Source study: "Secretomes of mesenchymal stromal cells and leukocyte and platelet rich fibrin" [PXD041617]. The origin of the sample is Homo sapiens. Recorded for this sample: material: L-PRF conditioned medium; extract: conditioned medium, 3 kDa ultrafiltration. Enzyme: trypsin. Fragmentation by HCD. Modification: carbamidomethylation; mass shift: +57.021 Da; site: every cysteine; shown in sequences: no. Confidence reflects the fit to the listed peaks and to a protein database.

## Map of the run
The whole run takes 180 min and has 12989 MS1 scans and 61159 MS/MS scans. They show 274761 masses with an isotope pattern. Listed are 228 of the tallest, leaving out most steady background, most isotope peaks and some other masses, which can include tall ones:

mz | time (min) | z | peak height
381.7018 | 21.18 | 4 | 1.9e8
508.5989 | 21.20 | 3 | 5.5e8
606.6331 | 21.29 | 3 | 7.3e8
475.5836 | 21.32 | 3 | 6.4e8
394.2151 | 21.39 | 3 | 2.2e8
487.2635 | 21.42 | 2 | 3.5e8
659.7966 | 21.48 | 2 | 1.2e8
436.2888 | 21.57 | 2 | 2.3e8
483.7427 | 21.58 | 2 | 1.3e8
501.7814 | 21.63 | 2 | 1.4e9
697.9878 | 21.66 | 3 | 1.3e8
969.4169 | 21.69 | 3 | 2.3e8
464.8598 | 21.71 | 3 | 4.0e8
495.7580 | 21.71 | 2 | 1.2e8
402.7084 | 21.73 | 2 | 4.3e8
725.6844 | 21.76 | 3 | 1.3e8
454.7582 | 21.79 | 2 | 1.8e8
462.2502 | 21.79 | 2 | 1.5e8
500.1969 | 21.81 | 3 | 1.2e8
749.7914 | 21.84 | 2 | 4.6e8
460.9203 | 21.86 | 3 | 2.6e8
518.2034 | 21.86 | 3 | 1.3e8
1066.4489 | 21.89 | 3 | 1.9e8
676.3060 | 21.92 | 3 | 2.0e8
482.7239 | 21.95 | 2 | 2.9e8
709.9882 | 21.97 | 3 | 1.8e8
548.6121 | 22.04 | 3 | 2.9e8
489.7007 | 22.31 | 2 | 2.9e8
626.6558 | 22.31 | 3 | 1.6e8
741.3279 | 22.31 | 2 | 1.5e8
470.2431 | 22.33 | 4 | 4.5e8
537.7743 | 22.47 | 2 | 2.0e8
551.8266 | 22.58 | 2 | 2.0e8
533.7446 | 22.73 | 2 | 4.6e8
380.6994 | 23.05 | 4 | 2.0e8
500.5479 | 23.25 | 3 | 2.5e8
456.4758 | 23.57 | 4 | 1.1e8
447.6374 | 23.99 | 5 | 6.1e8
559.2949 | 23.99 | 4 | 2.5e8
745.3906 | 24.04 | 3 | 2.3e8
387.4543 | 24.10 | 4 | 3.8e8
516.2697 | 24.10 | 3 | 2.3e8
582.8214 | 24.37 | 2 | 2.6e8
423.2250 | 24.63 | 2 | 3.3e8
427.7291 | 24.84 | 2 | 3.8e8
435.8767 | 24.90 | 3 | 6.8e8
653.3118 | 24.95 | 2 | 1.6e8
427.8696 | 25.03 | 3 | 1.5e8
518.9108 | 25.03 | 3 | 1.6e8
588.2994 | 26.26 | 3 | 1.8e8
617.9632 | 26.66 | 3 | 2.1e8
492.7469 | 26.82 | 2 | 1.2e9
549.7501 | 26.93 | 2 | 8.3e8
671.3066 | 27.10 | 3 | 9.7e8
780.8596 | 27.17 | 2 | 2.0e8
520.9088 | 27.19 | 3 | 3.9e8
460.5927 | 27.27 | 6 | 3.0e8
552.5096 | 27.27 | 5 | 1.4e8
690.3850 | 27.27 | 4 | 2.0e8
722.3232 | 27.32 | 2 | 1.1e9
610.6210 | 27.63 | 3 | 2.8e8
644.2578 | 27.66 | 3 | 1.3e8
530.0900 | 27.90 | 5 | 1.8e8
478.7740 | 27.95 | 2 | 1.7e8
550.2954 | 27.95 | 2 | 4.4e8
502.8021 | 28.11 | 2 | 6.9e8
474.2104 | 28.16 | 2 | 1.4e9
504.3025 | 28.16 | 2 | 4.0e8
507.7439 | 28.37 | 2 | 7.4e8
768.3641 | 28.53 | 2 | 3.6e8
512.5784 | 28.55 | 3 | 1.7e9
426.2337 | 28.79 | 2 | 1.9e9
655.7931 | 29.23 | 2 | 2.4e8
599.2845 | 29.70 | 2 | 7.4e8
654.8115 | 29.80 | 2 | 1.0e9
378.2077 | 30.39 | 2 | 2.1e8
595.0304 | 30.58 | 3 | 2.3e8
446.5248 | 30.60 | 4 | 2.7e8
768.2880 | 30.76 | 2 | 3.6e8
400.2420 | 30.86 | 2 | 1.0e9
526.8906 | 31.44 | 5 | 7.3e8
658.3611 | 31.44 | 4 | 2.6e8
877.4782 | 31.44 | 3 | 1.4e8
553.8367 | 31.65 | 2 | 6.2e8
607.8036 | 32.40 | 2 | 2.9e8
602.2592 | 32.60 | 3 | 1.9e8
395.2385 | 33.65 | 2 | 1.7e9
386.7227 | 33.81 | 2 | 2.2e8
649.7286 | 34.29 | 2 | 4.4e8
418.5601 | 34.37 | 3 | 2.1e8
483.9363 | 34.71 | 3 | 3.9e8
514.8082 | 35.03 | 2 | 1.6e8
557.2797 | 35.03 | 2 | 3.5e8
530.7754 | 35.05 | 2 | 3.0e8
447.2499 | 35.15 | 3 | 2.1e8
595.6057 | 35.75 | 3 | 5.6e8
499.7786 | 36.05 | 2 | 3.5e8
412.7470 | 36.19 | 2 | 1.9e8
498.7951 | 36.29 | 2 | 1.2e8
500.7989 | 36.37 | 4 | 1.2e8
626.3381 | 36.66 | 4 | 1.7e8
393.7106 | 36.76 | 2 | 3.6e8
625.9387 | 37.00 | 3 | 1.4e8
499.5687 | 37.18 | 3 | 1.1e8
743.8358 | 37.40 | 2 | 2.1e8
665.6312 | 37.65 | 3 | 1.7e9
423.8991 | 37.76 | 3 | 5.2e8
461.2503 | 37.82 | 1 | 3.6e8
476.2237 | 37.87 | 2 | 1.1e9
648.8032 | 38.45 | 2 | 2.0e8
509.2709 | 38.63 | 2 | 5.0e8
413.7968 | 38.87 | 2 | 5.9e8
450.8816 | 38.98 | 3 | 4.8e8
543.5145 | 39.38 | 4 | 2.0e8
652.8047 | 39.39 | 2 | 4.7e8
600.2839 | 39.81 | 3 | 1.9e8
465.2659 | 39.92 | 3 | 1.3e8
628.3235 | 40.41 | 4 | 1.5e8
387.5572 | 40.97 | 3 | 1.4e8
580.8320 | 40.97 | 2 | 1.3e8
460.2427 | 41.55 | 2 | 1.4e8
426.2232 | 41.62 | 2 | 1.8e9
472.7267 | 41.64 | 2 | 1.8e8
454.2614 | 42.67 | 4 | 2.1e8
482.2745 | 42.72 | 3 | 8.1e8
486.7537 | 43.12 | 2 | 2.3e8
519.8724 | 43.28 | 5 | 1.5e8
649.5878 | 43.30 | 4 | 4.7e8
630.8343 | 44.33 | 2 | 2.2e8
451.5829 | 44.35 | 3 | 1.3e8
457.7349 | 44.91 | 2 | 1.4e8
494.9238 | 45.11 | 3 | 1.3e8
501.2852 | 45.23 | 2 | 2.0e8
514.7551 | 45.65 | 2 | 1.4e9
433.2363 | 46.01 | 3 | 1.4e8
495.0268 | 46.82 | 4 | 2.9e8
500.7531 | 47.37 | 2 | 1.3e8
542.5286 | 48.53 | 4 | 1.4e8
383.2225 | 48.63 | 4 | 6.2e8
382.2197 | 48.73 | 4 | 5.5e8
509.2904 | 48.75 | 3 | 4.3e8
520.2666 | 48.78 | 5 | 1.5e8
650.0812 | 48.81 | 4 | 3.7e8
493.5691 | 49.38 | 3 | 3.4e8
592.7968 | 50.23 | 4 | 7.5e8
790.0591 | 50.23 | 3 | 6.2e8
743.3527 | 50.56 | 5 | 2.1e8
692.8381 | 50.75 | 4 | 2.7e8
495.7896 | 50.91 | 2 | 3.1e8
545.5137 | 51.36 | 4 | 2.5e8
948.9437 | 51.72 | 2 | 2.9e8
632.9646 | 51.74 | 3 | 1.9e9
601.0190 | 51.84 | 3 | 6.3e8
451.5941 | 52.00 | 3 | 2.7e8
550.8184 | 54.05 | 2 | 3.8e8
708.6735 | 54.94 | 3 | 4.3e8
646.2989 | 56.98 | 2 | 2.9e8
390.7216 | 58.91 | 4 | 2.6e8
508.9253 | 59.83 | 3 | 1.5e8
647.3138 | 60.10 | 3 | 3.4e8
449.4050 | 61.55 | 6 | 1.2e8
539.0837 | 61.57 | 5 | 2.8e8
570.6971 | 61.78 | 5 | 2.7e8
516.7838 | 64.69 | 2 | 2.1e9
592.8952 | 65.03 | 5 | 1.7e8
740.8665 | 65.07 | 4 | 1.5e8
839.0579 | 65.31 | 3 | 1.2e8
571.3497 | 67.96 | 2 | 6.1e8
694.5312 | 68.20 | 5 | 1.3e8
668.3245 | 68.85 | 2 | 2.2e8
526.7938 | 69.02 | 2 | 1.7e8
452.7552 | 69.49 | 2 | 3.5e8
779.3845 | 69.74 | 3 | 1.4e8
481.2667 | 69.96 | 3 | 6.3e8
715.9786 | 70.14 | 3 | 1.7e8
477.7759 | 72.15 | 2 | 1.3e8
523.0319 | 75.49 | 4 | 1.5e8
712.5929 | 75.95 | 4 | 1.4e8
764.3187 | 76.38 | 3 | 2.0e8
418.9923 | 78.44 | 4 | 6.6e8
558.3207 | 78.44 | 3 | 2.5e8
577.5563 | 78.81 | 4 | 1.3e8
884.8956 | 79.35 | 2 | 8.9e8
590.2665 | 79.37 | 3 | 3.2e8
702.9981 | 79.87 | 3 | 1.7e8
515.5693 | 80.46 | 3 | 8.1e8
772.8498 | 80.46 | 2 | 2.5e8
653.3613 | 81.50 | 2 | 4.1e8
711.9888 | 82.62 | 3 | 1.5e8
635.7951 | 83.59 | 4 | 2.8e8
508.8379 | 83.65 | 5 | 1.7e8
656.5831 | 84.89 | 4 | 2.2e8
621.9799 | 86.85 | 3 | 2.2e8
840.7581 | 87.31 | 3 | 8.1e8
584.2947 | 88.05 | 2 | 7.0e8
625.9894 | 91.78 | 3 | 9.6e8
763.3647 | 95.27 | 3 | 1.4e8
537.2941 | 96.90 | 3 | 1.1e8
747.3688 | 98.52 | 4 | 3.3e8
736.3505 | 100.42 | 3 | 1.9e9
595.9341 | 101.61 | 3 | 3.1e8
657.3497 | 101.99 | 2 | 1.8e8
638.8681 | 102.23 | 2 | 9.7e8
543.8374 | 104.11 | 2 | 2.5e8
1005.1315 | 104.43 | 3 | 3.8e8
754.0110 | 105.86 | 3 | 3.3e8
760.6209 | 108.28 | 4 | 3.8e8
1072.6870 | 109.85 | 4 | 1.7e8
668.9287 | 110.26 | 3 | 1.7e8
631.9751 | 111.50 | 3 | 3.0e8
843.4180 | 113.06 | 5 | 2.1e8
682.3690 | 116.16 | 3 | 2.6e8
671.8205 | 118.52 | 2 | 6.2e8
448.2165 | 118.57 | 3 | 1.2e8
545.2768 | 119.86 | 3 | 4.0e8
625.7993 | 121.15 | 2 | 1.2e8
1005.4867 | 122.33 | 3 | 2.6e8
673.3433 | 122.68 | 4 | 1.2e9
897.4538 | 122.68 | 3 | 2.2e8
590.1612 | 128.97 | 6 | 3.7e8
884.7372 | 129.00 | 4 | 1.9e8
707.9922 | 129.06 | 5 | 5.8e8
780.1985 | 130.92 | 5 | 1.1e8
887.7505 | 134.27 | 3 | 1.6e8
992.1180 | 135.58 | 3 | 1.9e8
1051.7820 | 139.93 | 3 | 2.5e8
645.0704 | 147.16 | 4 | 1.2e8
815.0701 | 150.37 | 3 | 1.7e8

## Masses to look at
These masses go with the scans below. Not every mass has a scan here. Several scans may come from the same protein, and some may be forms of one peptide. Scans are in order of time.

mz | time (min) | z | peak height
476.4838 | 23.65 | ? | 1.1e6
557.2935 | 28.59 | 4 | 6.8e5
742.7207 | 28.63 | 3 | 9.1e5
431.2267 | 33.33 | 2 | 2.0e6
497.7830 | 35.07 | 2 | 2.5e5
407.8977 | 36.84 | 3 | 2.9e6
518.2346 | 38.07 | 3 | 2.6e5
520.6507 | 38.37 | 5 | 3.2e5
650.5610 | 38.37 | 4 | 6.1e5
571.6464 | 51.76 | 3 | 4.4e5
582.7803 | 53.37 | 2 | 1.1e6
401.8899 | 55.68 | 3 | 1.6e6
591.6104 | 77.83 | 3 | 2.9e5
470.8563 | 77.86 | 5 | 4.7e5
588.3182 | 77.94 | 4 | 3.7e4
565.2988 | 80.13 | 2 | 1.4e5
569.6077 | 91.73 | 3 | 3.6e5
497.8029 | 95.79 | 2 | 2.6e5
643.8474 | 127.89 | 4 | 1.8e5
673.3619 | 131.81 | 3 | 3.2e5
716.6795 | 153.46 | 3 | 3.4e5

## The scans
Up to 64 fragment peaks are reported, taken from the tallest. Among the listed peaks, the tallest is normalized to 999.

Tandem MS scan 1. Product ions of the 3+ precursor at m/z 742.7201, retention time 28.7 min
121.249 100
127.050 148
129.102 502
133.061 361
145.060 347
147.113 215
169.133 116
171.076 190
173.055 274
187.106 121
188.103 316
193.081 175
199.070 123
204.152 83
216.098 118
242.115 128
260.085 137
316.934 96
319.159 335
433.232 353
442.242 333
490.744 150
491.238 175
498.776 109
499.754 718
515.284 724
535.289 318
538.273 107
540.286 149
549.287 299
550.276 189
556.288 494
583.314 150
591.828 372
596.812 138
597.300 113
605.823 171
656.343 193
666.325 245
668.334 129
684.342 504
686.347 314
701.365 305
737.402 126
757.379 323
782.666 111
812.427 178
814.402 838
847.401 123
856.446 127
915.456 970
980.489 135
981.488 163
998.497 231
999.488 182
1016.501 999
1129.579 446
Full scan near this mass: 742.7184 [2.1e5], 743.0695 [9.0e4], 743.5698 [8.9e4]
Peak identities: [(147.113, "y1"), (319.159, "y3"), (515.284, "y5"), (686.347, "y7"), (757.379, "y8"), (814.402, "y9"), (915.456, "y10"), (1016.501, "y11"), (1129.579, "y12"), (556.288, "b5"), (684.342, "b6"), (812.427, "b7"), (442.242, "b8²⁺"), (998.497, "b9"), (499.754, "b9²⁺"), (549.287, "b10²⁺"), (605.823, "b11²⁺"), (656.343, "b12²⁺"), (856.446, "b17²⁺"), (129.102, "y1-H2O"), (668.334, "y7-H2O"), (999.488, "y11-NH3"), (538.273, "b5-H2O"), (666.325, "b6-H2O"), (433.232, "b8-H2O²⁺"), (980.489, "b9-H2O"), (981.488, "b9-NH3"), (490.744, "b9-H2O²⁺"), (491.238, "b9-NH3²⁺"), (540.286, "b10-H2O²⁺"), (145.060, "internal GD-CO"), (173.055, "internal GD")]
Top hit: EQRAAQKADVLTTGAGNPVGDK [firm]
Source protein: Catalase (CAT, P04040)

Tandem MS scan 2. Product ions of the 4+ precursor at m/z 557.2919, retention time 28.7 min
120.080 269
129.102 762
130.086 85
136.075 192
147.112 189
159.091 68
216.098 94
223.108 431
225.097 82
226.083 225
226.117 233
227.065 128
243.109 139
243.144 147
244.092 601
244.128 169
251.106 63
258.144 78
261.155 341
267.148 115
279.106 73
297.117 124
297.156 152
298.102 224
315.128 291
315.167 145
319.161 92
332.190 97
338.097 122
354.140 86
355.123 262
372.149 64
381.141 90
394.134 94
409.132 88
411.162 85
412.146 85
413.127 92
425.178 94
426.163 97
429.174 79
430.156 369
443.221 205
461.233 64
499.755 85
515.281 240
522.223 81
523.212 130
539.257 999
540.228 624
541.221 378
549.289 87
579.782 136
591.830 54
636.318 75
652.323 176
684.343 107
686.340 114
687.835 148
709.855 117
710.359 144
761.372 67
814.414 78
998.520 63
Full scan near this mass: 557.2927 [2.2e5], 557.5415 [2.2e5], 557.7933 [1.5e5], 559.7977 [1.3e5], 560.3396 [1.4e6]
The same neutral mass as scan 1, at another charge and at about the same time. Shared peaks include that scan's b6, b9²⁺, b10²⁺, y1, y3, y5, y7 and y9.
Peak identities: [(147.112, "y1"), (319.161, "y3"), (515.281, "y5"), (258.144, "y5²⁺"), (315.167, "y6²⁺"), (686.340, "y7"), (814.414, "y9"), (684.343, "b6"), (499.755, "b9²⁺"), (549.289, "b10²⁺"), (129.102, "y1-H2O"), (130.086, "y1-NH3"), (244.128, "y2-H2O"), (539.257, "b5-NH3"), (243.109, "internal AGN")]
Top hit: EQRAAQKADVLTTGAGNPVGDK [good]
Source protein: Catalase (CAT, P04040)

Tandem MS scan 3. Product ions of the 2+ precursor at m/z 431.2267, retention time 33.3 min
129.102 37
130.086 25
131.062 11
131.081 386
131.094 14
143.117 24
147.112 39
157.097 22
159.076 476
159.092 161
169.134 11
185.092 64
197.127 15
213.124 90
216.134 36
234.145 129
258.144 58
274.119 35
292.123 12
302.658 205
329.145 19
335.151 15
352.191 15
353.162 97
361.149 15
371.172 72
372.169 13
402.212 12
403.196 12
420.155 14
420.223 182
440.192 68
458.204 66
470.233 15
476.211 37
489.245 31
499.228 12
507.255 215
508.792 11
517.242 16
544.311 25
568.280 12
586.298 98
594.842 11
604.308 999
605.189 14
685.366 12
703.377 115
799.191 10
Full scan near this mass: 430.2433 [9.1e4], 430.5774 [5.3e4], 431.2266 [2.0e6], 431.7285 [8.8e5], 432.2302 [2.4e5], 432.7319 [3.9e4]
Peak identities: [(147.112, "y1"), (234.145, "y2"), (420.223, "y3"), (507.255, "y4"), (604.308, "y5"), (302.658, "y5²⁺"), (703.377, "y6"), (352.191, "y6²⁺"), (159.076, "b2"), (258.144, "b3"), (129.102, "y1-H2O"), (130.086, "y1-NH3"), (216.134, "y2-H2O"), (402.212, "y3-H2O"), (403.196, "y3-NH3"), (489.245, "y4-H2O"), (586.298, "y5-H2O"), (685.366, "y6-H2O"), (131.081, "a2"), (157.097, "internal PS-CO"), (169.134, "internal VP-CO"), (185.092, "internal PS"), (197.127, "internal VP"), (274.119, "internal SW"), (353.162, "internal PSW-H2O"), (361.149, "internal SWS"), (371.172, "internal PSW"), (458.204, "internal PSWS"), (159.092, "imm. W")]
Top hit: SAVPSWSK [firm]
Source protein: Serine/threonine-protein phosphatase 2A activator (PTPA, Q15257)

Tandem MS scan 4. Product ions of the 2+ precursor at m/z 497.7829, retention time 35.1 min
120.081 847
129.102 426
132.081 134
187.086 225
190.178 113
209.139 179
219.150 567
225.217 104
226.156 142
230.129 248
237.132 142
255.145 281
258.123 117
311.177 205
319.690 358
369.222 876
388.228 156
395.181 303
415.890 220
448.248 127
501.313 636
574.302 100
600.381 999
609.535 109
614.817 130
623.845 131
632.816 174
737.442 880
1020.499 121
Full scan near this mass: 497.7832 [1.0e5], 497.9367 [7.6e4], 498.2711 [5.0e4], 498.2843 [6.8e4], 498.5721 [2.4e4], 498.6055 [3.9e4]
Peak identities: [(388.228, "y3"), (501.313, "y4"), (600.381, "y5"), (737.442, "y6"), (369.222, "y6²⁺"), (258.123, "b2"), (395.181, "b3"), (230.129, "a2"), (209.139, "internal HV-CO"), (237.132, "internal HV")]
Top hit: AWHVIRNV [firm]
Source protein: Carboxypeptidase B2 (CPB2, Q96IY4)

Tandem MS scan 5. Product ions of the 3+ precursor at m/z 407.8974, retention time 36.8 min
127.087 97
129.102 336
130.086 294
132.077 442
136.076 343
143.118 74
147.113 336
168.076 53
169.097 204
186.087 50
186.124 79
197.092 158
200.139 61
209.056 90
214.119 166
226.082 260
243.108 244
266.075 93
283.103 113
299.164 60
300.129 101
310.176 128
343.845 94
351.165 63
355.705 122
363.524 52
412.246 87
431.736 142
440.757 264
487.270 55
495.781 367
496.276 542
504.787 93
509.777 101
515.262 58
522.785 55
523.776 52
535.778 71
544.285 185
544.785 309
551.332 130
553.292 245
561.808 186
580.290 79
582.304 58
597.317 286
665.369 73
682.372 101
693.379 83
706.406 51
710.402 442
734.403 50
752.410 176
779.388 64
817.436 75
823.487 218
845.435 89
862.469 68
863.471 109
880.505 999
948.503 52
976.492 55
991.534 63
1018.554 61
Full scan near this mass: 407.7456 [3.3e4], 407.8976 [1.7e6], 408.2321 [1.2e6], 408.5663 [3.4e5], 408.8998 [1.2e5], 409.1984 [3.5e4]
Peak identities: [(147.113, "y1"), (310.176, "y2"), (597.317, "y4"), (299.164, "y4²⁺"), (710.402, "y5"), (355.705, "y5²⁺"), (823.487, "y6"), (412.246, "y6²⁺"), (880.505, "y7"), (440.757, "y7²⁺"), (504.787, "y8²⁺"), (561.808, "y9²⁺"), (214.119, "b2"), (129.102, "y1-H2O"), (130.086, "y1-NH3"), (580.290, "y4-NH3"), (693.379, "y5-NH3"), (991.534, "y8-NH3"), (496.276, "y8-NH3²⁺"), (553.292, "y9-NH3²⁺"), (197.092, "b2-NH3"), (186.124, "a2"), (186.087, "internal QG"), (243.108, "internal NQ"), (300.129, "internal NQG"), (136.076, "imm. Y")]
Top hit: VNQGLIRMYK [firm]
Source protein: Serine/threonine-protein phosphatase 2A activator (PTPA, Q15257)

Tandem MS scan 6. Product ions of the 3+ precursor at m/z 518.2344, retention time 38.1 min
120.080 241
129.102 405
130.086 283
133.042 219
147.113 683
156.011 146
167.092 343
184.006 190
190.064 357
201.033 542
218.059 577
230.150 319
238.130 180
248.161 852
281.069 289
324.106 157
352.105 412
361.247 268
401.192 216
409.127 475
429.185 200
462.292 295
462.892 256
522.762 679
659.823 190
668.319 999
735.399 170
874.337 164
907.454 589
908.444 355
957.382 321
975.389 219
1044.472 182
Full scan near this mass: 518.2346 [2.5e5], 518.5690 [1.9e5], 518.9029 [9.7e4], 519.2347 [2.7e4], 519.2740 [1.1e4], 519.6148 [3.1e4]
Peak identities: [(147.113, "y1"), (248.161, "y2"), (361.247, "y3"), (462.292, "y4"), (735.399, "y6"), (907.454, "y8"), (522.762, "y9²⁺"), (668.319, "y12²⁺"), (218.059, "b2"), (129.102, "y1-H2O"), (130.086, "y1-NH3"), (230.150, "y2-H2O"), (190.064, "a2"), (429.185, "internal SGFH"), (120.080, "imm. F"), (133.042, "imm. C(cam)")]
Top hit: GCSGFHGDCLTLTK [firm]
Source protein: Proteasome subunit beta type-1 (PSMB1, P20618)

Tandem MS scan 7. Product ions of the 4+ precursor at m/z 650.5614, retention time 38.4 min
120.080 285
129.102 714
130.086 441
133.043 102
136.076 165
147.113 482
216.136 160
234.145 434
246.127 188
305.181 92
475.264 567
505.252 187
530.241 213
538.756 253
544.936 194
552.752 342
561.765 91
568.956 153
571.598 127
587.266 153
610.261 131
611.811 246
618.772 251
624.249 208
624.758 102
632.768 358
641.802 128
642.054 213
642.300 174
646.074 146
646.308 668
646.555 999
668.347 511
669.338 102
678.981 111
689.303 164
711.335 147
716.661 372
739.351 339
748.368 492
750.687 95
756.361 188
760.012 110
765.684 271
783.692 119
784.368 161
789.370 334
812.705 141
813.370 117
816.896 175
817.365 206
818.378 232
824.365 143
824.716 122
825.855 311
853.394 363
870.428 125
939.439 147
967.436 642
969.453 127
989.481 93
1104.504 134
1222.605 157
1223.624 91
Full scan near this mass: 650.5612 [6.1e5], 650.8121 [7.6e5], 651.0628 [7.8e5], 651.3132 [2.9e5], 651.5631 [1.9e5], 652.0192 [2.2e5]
Peak identities: [(147.113, "y1"), (234.145, "y2"), (305.181, "y3"), (475.264, "y8²⁺"), (1222.605, "y11"), (611.811, "y11²⁺"), (668.347, "y12²⁺"), (748.368, "y13²⁺"), (816.896, "y14²⁺"), (544.936, "y14³⁺"), (505.252, "b4"), (739.351, "b6"), (853.394, "b7"), (967.436, "b8"), (1104.504, "b9"), (552.752, "b9²⁺"), (632.768, "b10²⁺"), (689.303, "b11²⁺"), (825.855, "b14²⁺"), (716.661, "b18³⁺"), (765.684, "b19³⁺"), (789.370, "b20³⁺"), (818.378, "b21³⁺"), (129.102, "y1-H2O"), (130.086, "y1-NH3"), (216.136, "y2-H2O"), (624.249, "b10-NH3²⁺"), (939.439, "a8"), (646.308, "precursor-NH3⁴⁺"), (120.080, "imm. F"), (133.043, "imm. C(cam)"), (136.076, "imm. Y"), (646.555, "precursor-NH3⁴⁺ isotope")]
Top hit: NRSFYANNHCIGTDLNRNFASK [firm]
Source protein: Carboxypeptidase B2 (CPB2, Q96IY4)

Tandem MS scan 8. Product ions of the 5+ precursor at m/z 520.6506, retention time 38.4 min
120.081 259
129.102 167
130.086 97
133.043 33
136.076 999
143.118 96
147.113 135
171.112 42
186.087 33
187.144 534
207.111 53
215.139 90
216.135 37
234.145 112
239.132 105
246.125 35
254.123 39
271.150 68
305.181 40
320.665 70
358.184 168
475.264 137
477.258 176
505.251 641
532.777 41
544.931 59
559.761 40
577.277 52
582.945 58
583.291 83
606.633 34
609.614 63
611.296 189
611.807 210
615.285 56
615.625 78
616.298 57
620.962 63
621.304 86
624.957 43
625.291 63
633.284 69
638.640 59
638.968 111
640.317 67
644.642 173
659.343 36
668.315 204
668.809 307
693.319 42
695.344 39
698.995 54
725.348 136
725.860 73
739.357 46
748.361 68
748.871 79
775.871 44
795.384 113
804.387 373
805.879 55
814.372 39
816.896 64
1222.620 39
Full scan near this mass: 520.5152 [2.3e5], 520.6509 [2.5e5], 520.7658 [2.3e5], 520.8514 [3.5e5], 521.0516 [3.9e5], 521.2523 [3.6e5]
The same neutral mass as scan 7, at another charge and at about the same time. The peaks in common include scan 7's y2, y3, y8²⁺, y11, y11²⁺, y13²⁺, y14²⁺ and y14³⁺.
Peak identities: [(147.113, "y1"), (234.145, "y2"), (305.181, "y3"), (475.264, "y8²⁺"), (532.777, "y9²⁺"), (583.291, "y10²⁺"), (1222.620, "y11"), (611.807, "y11²⁺"), (748.361, "y13²⁺"), (816.896, "y14²⁺"), (544.931, "y14³⁺"), (582.945, "y15³⁺"), (620.962, "y16³⁺"), (644.642, "y17³⁺"), (698.995, "y18³⁺"), (271.150, "b2"), (358.184, "b3"), (505.251, "b4"), (668.315, "b5"), (739.357, "b6"), (129.102, "y1-H2O"), (130.086, "y1-NH3"), (216.135, "y2-H2O"), (659.343, "y12-H2O²⁺"), (254.123, "b2-NH3"), (477.258, "a4"), (640.317, "a5"), (143.118, "internal IG-CO"), (171.112, "internal IG"), (186.087, "internal AN"), (120.081, "imm. F"), (133.043, "imm. C(cam)"), (136.076, "imm. Y")]
Top hit: NRSFYANNHCIGTDLNRNFASK [firm]
Source protein: Carboxypeptidase B2 (CPB2, Q96IY4)

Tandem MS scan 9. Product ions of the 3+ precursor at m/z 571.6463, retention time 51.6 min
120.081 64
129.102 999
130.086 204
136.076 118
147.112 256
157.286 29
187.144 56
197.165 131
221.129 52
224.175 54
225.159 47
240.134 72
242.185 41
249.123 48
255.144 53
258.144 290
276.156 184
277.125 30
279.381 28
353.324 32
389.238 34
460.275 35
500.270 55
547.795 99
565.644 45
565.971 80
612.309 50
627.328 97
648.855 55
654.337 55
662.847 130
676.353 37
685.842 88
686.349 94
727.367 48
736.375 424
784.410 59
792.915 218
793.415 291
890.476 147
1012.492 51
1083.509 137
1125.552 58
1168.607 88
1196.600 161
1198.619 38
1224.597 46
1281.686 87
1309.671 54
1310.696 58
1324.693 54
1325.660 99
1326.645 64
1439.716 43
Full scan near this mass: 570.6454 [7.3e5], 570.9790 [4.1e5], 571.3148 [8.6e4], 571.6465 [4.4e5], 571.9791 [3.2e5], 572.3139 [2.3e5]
Peak identities: [(147.112, "y1"), (276.156, "y2"), (389.238, "y3"), (460.275, "y4"), (676.353, "y6"), (547.795, "y9²⁺"), (612.309, "y10²⁺"), (685.842, "y11²⁺"), (736.375, "y12²⁺"), (792.915, "y13²⁺"), (242.185, "b2"), (627.328, "b10²⁺"), (1324.693, "b11"), (662.847, "b11²⁺"), (129.102, "y1-H2O"), (130.086, "y1-NH3"), (258.144, "y2-H2O"), (727.367, "y12-H2O²⁺"), (784.410, "y13-NH3²⁺"), (224.175, "b2-H2O"), (225.159, "b2-NH3"), (654.337, "b11-NH3²⁺"), (565.644, "precursor-H2O³⁺"), (565.971, "precursor-NH3³⁺"), (221.129, "internal TF-CO"), (249.123, "internal TF"), (120.081, "imm. F"), (136.076, "imm. Y"), (686.349, "y11²⁺ isotope"), (793.415, "y13²⁺ isotope")]
Top hit: KLTFEYRVSEAIEK [firm]
Source protein: a variant or close relative of Serine/threonine-protein phosphatase 2A activator (PTPA, Q15257)

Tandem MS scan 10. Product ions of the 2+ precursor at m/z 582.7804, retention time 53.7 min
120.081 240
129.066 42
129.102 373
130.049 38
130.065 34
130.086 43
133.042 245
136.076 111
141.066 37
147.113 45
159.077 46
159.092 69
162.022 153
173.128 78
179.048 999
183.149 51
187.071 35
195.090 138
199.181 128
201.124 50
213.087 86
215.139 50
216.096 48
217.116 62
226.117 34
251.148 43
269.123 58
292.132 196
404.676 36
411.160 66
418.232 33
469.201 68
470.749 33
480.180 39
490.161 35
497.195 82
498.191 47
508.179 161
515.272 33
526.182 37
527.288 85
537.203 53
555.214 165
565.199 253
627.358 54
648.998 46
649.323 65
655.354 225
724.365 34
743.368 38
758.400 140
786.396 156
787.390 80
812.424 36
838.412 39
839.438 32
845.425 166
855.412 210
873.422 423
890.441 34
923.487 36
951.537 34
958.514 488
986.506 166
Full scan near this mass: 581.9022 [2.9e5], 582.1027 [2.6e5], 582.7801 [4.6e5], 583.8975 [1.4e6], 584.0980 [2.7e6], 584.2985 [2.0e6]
Peak identities: [(179.048, "y1"), (292.132, "y2"), (187.071, "b2"), (527.288, "b5"), (655.354, "b6"), (786.396, "b7"), (873.422, "b8"), (986.506, "b9"), (855.412, "b8-H2O"), (159.077, "a2"), (627.358, "a6"), (758.400, "a7"), (845.425, "a8"), (958.514, "a9"), (133.042, "imm. C(cam)")]
Top hit: ADRLAQMSIC [firm]
Source protein: 3'(2'),5'-bisphosphate nucleotidase 1 (BPNT1, O95861)

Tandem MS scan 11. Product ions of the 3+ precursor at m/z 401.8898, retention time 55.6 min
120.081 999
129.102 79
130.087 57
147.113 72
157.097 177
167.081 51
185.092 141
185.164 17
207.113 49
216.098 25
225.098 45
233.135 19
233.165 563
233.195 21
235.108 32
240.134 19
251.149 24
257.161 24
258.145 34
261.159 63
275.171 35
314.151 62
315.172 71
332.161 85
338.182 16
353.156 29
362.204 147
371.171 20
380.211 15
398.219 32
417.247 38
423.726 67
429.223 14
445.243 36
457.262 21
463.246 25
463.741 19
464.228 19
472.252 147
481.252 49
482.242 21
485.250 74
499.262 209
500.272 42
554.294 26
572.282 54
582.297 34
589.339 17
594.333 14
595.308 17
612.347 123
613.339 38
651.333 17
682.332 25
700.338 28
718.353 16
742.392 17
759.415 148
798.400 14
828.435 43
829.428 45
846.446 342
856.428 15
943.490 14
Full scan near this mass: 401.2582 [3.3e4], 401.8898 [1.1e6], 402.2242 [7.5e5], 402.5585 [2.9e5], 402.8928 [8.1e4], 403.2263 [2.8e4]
Peak identities: [(147.113, "y1"), (275.171, "y2"), (362.204, "y3"), (499.262, "y4"), (612.347, "y5"), (759.415, "y6"), (380.211, "y6²⁺"), (846.446, "y7"), (423.726, "y7²⁺"), (943.490, "y8"), (472.252, "y8²⁺"), (315.172, "y8³⁺"), (261.159, "b2"), (445.243, "b4"), (129.102, "y1-H2O"), (130.087, "y1-NH3"), (257.161, "y2-H2O"), (258.145, "y2-NH3"), (481.252, "y4-H2O"), (594.333, "y5-H2O"), (742.392, "y6-NH3"), (828.435, "y7-H2O"), (463.246, "y8-H2O²⁺"), (463.741, "y8-NH3²⁺"), (233.165, "a2"), (417.247, "a4"), (157.097, "internal PS-CO"), (167.081, "internal PS-H2O"), (185.092, "internal PS"), (207.113, "internal SF-CO"), (216.098, "internal SQ"), (225.098, "internal HS"), (235.108, "internal SF"), (251.149, "internal IH"), (314.151, "internal FPS-H2O"), (332.161, "internal FPS"), (338.182, "internal IHS"), (353.156, "internal HSQ"), (398.219, "internal FIH"), (485.250, "internal SFIH"), (120.081, "imm. F")]
Top hit: LFPSFIHSQK [firm]
Source protein: Catalase (CAT, P04040)

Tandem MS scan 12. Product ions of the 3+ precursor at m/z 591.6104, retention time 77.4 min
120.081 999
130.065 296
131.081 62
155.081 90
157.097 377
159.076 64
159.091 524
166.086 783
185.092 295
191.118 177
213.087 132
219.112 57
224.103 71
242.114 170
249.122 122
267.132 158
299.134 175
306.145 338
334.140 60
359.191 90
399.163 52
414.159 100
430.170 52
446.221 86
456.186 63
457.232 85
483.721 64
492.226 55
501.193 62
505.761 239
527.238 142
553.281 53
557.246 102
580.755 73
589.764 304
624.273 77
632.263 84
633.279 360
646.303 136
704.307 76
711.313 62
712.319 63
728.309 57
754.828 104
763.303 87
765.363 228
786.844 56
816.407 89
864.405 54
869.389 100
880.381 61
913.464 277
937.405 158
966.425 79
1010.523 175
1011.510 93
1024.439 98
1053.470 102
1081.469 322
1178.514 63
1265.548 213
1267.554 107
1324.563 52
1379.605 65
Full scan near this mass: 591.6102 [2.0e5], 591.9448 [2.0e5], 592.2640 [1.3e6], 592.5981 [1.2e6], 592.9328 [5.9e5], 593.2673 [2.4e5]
Peak identities: [(359.191, "y3"), (446.221, "y4"), (646.303, "y6"), (816.407, "y8"), (913.464, "y9"), (457.232, "y9²⁺"), (1010.523, "y10"), (505.761, "y10²⁺"), (219.112, "b2"), (334.140, "b3"), (632.263, "b6"), (763.303, "b7"), (191.118, "a2"), (306.145, "a3"), (299.134, "internal PSN"), (414.159, "internal DPSN"), (120.081, "imm. F")]
Top hit: AFDPSNMPPGIEASPDK [firm]
Source protein: Catalase (CAT, P04040)

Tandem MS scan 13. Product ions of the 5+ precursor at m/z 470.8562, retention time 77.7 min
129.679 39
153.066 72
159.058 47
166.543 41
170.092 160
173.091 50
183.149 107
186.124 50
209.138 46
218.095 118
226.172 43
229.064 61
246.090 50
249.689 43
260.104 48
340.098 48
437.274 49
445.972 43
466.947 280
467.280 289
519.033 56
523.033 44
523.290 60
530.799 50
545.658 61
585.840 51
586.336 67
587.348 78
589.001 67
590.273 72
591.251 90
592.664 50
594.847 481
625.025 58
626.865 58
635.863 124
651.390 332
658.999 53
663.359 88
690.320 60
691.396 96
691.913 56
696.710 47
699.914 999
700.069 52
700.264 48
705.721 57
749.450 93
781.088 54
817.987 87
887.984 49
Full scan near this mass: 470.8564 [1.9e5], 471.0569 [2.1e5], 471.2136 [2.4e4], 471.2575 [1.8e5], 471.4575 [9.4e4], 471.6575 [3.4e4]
Peak identities: [(437.274, "y7²⁺"), (594.847, "y10²⁺"), (651.390, "y11²⁺"), (699.914, "y12²⁺"), (466.947, "y12³⁺"), (749.450, "y13²⁺"), (817.987, "y14²⁺"), (545.658, "y14³⁺"), (246.090, "b2"), (585.840, "y10-H2O²⁺"), (586.336, "y10-NH3²⁺"), (691.396, "y12-NH3²⁺"), (229.064, "b2-NH3"), (218.095, "a2"), (260.104, "internal MQ"), (467.280, "y12³⁺ isotope")]
Top hit: NMQNVEHVPLSLDRAMRLVK [good]
Source protein: Proteasome subunit beta type-1 (PSMB1, P20618)

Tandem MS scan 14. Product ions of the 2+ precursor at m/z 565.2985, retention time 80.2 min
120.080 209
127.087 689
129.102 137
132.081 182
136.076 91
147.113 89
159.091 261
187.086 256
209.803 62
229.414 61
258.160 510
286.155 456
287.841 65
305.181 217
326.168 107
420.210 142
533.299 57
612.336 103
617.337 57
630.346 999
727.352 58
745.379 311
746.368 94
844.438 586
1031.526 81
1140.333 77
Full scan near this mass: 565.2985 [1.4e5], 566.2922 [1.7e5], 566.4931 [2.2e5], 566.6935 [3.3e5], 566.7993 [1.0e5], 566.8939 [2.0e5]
Peak identities: [(147.113, "y1"), (305.181, "y3"), (420.210, "y4"), (533.299, "y5"), (630.346, "y6"), (745.379, "y7"), (844.438, "y8"), (286.155, "b2"), (129.102, "y1-H2O"), (612.336, "y6-H2O"), (727.352, "y7-H2O"), (258.160, "a2"), (159.091, "imm. W")]
Top hit: VWVDPLDGTK [firm]
Source protein: 3'(2'),5'-bisphosphate nucleotidase 1 (BPNT1, O95861)

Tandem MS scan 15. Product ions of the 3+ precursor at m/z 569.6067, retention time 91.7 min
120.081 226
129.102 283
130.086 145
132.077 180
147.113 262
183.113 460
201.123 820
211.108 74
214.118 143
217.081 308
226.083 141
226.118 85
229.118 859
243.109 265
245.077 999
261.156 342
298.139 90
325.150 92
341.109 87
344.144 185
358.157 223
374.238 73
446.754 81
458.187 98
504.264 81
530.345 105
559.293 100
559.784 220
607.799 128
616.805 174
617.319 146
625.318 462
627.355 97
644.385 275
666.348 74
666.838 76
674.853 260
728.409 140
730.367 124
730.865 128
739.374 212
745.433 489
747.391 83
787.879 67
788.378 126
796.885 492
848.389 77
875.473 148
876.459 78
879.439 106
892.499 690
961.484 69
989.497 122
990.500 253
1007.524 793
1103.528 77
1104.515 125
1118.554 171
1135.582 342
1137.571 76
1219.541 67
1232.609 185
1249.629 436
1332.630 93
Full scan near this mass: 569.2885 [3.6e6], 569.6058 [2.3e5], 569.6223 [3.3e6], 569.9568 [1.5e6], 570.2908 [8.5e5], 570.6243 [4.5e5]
Peak identities: none made
Top hit: not identified

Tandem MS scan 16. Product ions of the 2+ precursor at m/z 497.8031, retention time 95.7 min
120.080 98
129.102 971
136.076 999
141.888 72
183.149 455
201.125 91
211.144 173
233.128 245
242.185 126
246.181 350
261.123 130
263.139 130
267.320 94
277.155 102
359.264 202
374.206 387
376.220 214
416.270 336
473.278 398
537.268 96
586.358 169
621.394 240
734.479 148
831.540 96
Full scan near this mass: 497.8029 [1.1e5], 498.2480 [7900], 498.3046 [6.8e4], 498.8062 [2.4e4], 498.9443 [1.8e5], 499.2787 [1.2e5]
Peak identities: [(246.181, "y2"), (359.264, "y3"), (621.394, "y5"), (734.479, "y6"), (831.540, "y7"), (416.270, "y7²⁺"), (261.123, "b2"), (374.206, "b3"), (537.268, "b4"), (233.128, "a2"), (183.149, "internal PL-CO"), (211.144, "internal PL"), (242.185, "internal LK"), (263.139, "internal YV"), (277.155, "internal LY"), (376.220, "internal LYV"), (473.278, "internal PLYV"), (586.358, "internal PLYVL"), (136.076, "imm. Y")]
Top hit: YPLYVLKV [firm]
Source protein: Carboxypeptidase B2 (CPB2, Q96IY4)

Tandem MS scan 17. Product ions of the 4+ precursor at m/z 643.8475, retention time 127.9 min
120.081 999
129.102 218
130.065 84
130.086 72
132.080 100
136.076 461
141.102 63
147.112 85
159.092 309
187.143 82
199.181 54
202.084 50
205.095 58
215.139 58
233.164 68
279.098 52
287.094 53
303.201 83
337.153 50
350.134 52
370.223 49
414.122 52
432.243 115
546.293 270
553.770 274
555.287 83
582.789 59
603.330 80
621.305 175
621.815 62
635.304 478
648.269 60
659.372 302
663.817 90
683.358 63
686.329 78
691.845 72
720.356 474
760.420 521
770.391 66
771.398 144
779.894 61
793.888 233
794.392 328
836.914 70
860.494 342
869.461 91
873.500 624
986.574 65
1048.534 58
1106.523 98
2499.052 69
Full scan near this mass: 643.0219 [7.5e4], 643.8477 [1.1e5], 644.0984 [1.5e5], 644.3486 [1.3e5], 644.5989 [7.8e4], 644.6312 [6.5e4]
Peak identities: [(147.112, "y1"), (303.201, "y3"), (432.243, "y4"), (546.293, "y5"), (659.372, "y6"), (760.420, "y7"), (873.500, "y8"), (986.574, "y9"), (1106.523, "b9"), (553.770, "b9²⁺"), (635.304, "b10²⁺"), (691.845, "b11²⁺"), (720.356, "b12²⁺"), (793.888, "b13²⁺"), (129.102, "y1-H2O"), (130.086, "y1-NH3"), (187.143, "internal LT-CO"), (205.095, "internal GF"), (215.139, "internal LT"), (279.098, "internal DY"), (350.134, "internal YAD"), (120.081, "imm. F"), (136.076, "imm. Y"), (159.092, "imm. W"), (794.392, "b13²⁺ isotope")]
Top hit: WKRSQAYADYIGFILTLNEGVK [firm]
Source protein: Serine/threonine-protein phosphatase 2A activator (PTPA, Q15257)

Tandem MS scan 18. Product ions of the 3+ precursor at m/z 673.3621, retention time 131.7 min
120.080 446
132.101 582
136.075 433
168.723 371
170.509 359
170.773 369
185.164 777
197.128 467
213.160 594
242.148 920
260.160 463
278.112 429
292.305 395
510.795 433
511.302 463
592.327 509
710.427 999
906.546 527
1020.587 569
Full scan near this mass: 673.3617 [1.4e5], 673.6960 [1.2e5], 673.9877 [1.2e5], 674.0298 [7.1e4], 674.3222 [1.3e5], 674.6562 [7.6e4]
Peak identities: [(132.101, "y1"), (260.160, "y2"), (213.160, "b2"), (710.427, "b6"), (906.546, "b8"), (1020.587, "b9"), (510.795, "b9²⁺"), (592.327, "b10²⁺"), (242.148, "y2-H2O"), (185.164, "a2"), (197.128, "internal PV"), (278.112, "internal NY"), (120.080, "imm. F"), (136.075, "imm. Y")]
Top hit: LVLNRNPVNYFAEVEQI [tentative]; alternatively LVLNRNPVNYFAEVEQL [tentative]
Leucine and isoleucine cannot be told apart here.
Source protein: Catalase (CAT, P04040)

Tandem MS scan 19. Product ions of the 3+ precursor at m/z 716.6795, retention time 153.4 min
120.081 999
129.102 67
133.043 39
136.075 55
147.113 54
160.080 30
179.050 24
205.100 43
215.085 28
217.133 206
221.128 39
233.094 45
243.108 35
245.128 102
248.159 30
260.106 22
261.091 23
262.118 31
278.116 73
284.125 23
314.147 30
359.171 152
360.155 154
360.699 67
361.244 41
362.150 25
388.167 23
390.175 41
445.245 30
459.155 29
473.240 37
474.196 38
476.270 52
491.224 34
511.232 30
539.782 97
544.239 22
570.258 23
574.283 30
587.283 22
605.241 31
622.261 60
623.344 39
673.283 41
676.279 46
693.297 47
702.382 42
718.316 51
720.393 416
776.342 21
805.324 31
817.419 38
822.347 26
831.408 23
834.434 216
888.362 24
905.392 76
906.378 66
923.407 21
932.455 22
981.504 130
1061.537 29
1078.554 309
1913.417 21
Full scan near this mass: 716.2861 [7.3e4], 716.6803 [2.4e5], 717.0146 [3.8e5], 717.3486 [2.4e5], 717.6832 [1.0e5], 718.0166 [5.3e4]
Peak identities: [(147.113, "y1"), (248.159, "y2"), (361.244, "y3"), (476.270, "y4"), (623.344, "y5"), (720.393, "y6"), (360.699, "y6²⁺"), (834.434, "y7"), (981.504, "y8"), (1078.554, "y9"), (539.782, "y9²⁺"), (233.094, "b2"), (622.261, "b5"), (693.297, "b6"), (822.347, "b7"), (129.102, "y1-H2O"), (702.382, "y6-H2O"), (817.419, "y7-NH3"), (1061.537, "y9-NH3"), (215.085, "b2-H2O"), (362.150, "b3-H2O"), (605.241, "b5-NH3"), (676.279, "b6-NH3"), (805.324, "b7-NH3"), (905.392, "b8-H2O"), (906.378, "b8-NH3"), (205.100, "a2"), (217.133, "internal FP-CO"), (243.108, "internal NQ"), (245.128, "internal FP"), (262.118, "internal FN"), (314.147, "internal NQA"), (359.171, "internal PFN"), (360.155, "internal PFD"), (390.175, "internal FNQ"), (473.240, "internal PFDL"), (474.196, "internal NPFD"), (491.224, "internal TFNQ"), (574.283, "internal PFDLT"), (718.316, "internal PFNPFD"), (120.081, "imm. F")]
Top hit: MTFNQAETFPFNPFDLTK [good]
Source protein: Catalase (CAT, P04040)

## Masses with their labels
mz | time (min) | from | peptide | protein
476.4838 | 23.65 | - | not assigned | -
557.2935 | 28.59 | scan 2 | EQRAAQKADVLTTGAGNPVGDK | CAT
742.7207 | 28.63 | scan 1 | EQRAAQKADVLTTGAGNPVGDK | CAT
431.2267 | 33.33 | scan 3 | SAVPSWSK | PTPA
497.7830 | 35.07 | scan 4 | AWHVIRNV | CPB2
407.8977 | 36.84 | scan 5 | VNQGLIRMYK | PTPA
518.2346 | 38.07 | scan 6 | GCSGFHGDCLTLTK | PSMB1
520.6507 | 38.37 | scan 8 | NRSFYANNHCIGTDLNRNFASK | CPB2
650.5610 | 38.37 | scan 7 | NRSFYANNHCIGTDLNRNFASK | CPB2
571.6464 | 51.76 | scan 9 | KLTFEYRVSEAIEK | a variant or close relative of PTPA
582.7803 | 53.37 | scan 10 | ADRLAQMSIC | BPNT1
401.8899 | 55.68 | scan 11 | LFPSFIHSQK | CAT
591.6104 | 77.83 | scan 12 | AFDPSNMPPGIEASPDK | CAT
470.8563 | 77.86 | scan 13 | NMQNVEHVPLSLDRAMRLVK | PSMB1
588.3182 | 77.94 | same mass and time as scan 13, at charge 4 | NMQNVEHVPLSLDRAMRLVK | PSMB1
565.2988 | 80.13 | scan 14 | VWVDPLDGTK | BPNT1
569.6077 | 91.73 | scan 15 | not assigned | -
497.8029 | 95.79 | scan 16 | YPLYVLKV | CPB2
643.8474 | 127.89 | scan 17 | WKRSQAYADYIGFILTLNEGVK | PTPA
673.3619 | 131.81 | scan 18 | LVLNRNPVNYFAEVEQI (I or L uncertain) | CAT
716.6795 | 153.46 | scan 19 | MTFNQAETFPFNPFDLTK | CAT

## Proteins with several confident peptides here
- Scans 1, 2, 11, 12, 18 and 19: 5 peptides of Catalase (CAT, P04040). These scans cover residues 17-38, 160-169, 284-301 and 316-349 of its 527 residues.
- Scans 3, 5, 9 and 17: 4 peptides of Serine/threonine-protein phosphatase 2A activator (PTPA, Q15257) or of its close relatives.
- Scans 4, 7, 8 and 16: 3 peptides of Carboxypeptidase B2 (CPB2, Q96IY4). These scans cover residues 156-163, 241-262 and 416-423 of its 423 residues.
- Scans 6 and 13: 2 peptides of Proteasome subunit beta type-1 (PSMB1, P20618). These scans cover residues 81-94 and 185-204 of its 241 residues.
- Scans 10 and 14: 2 peptides of 3'(2'),5'-bisphosphate nucleotidase 1 (BPNT1, O95861). These scans cover residues 50-59 and 114-123 of its 308 residues.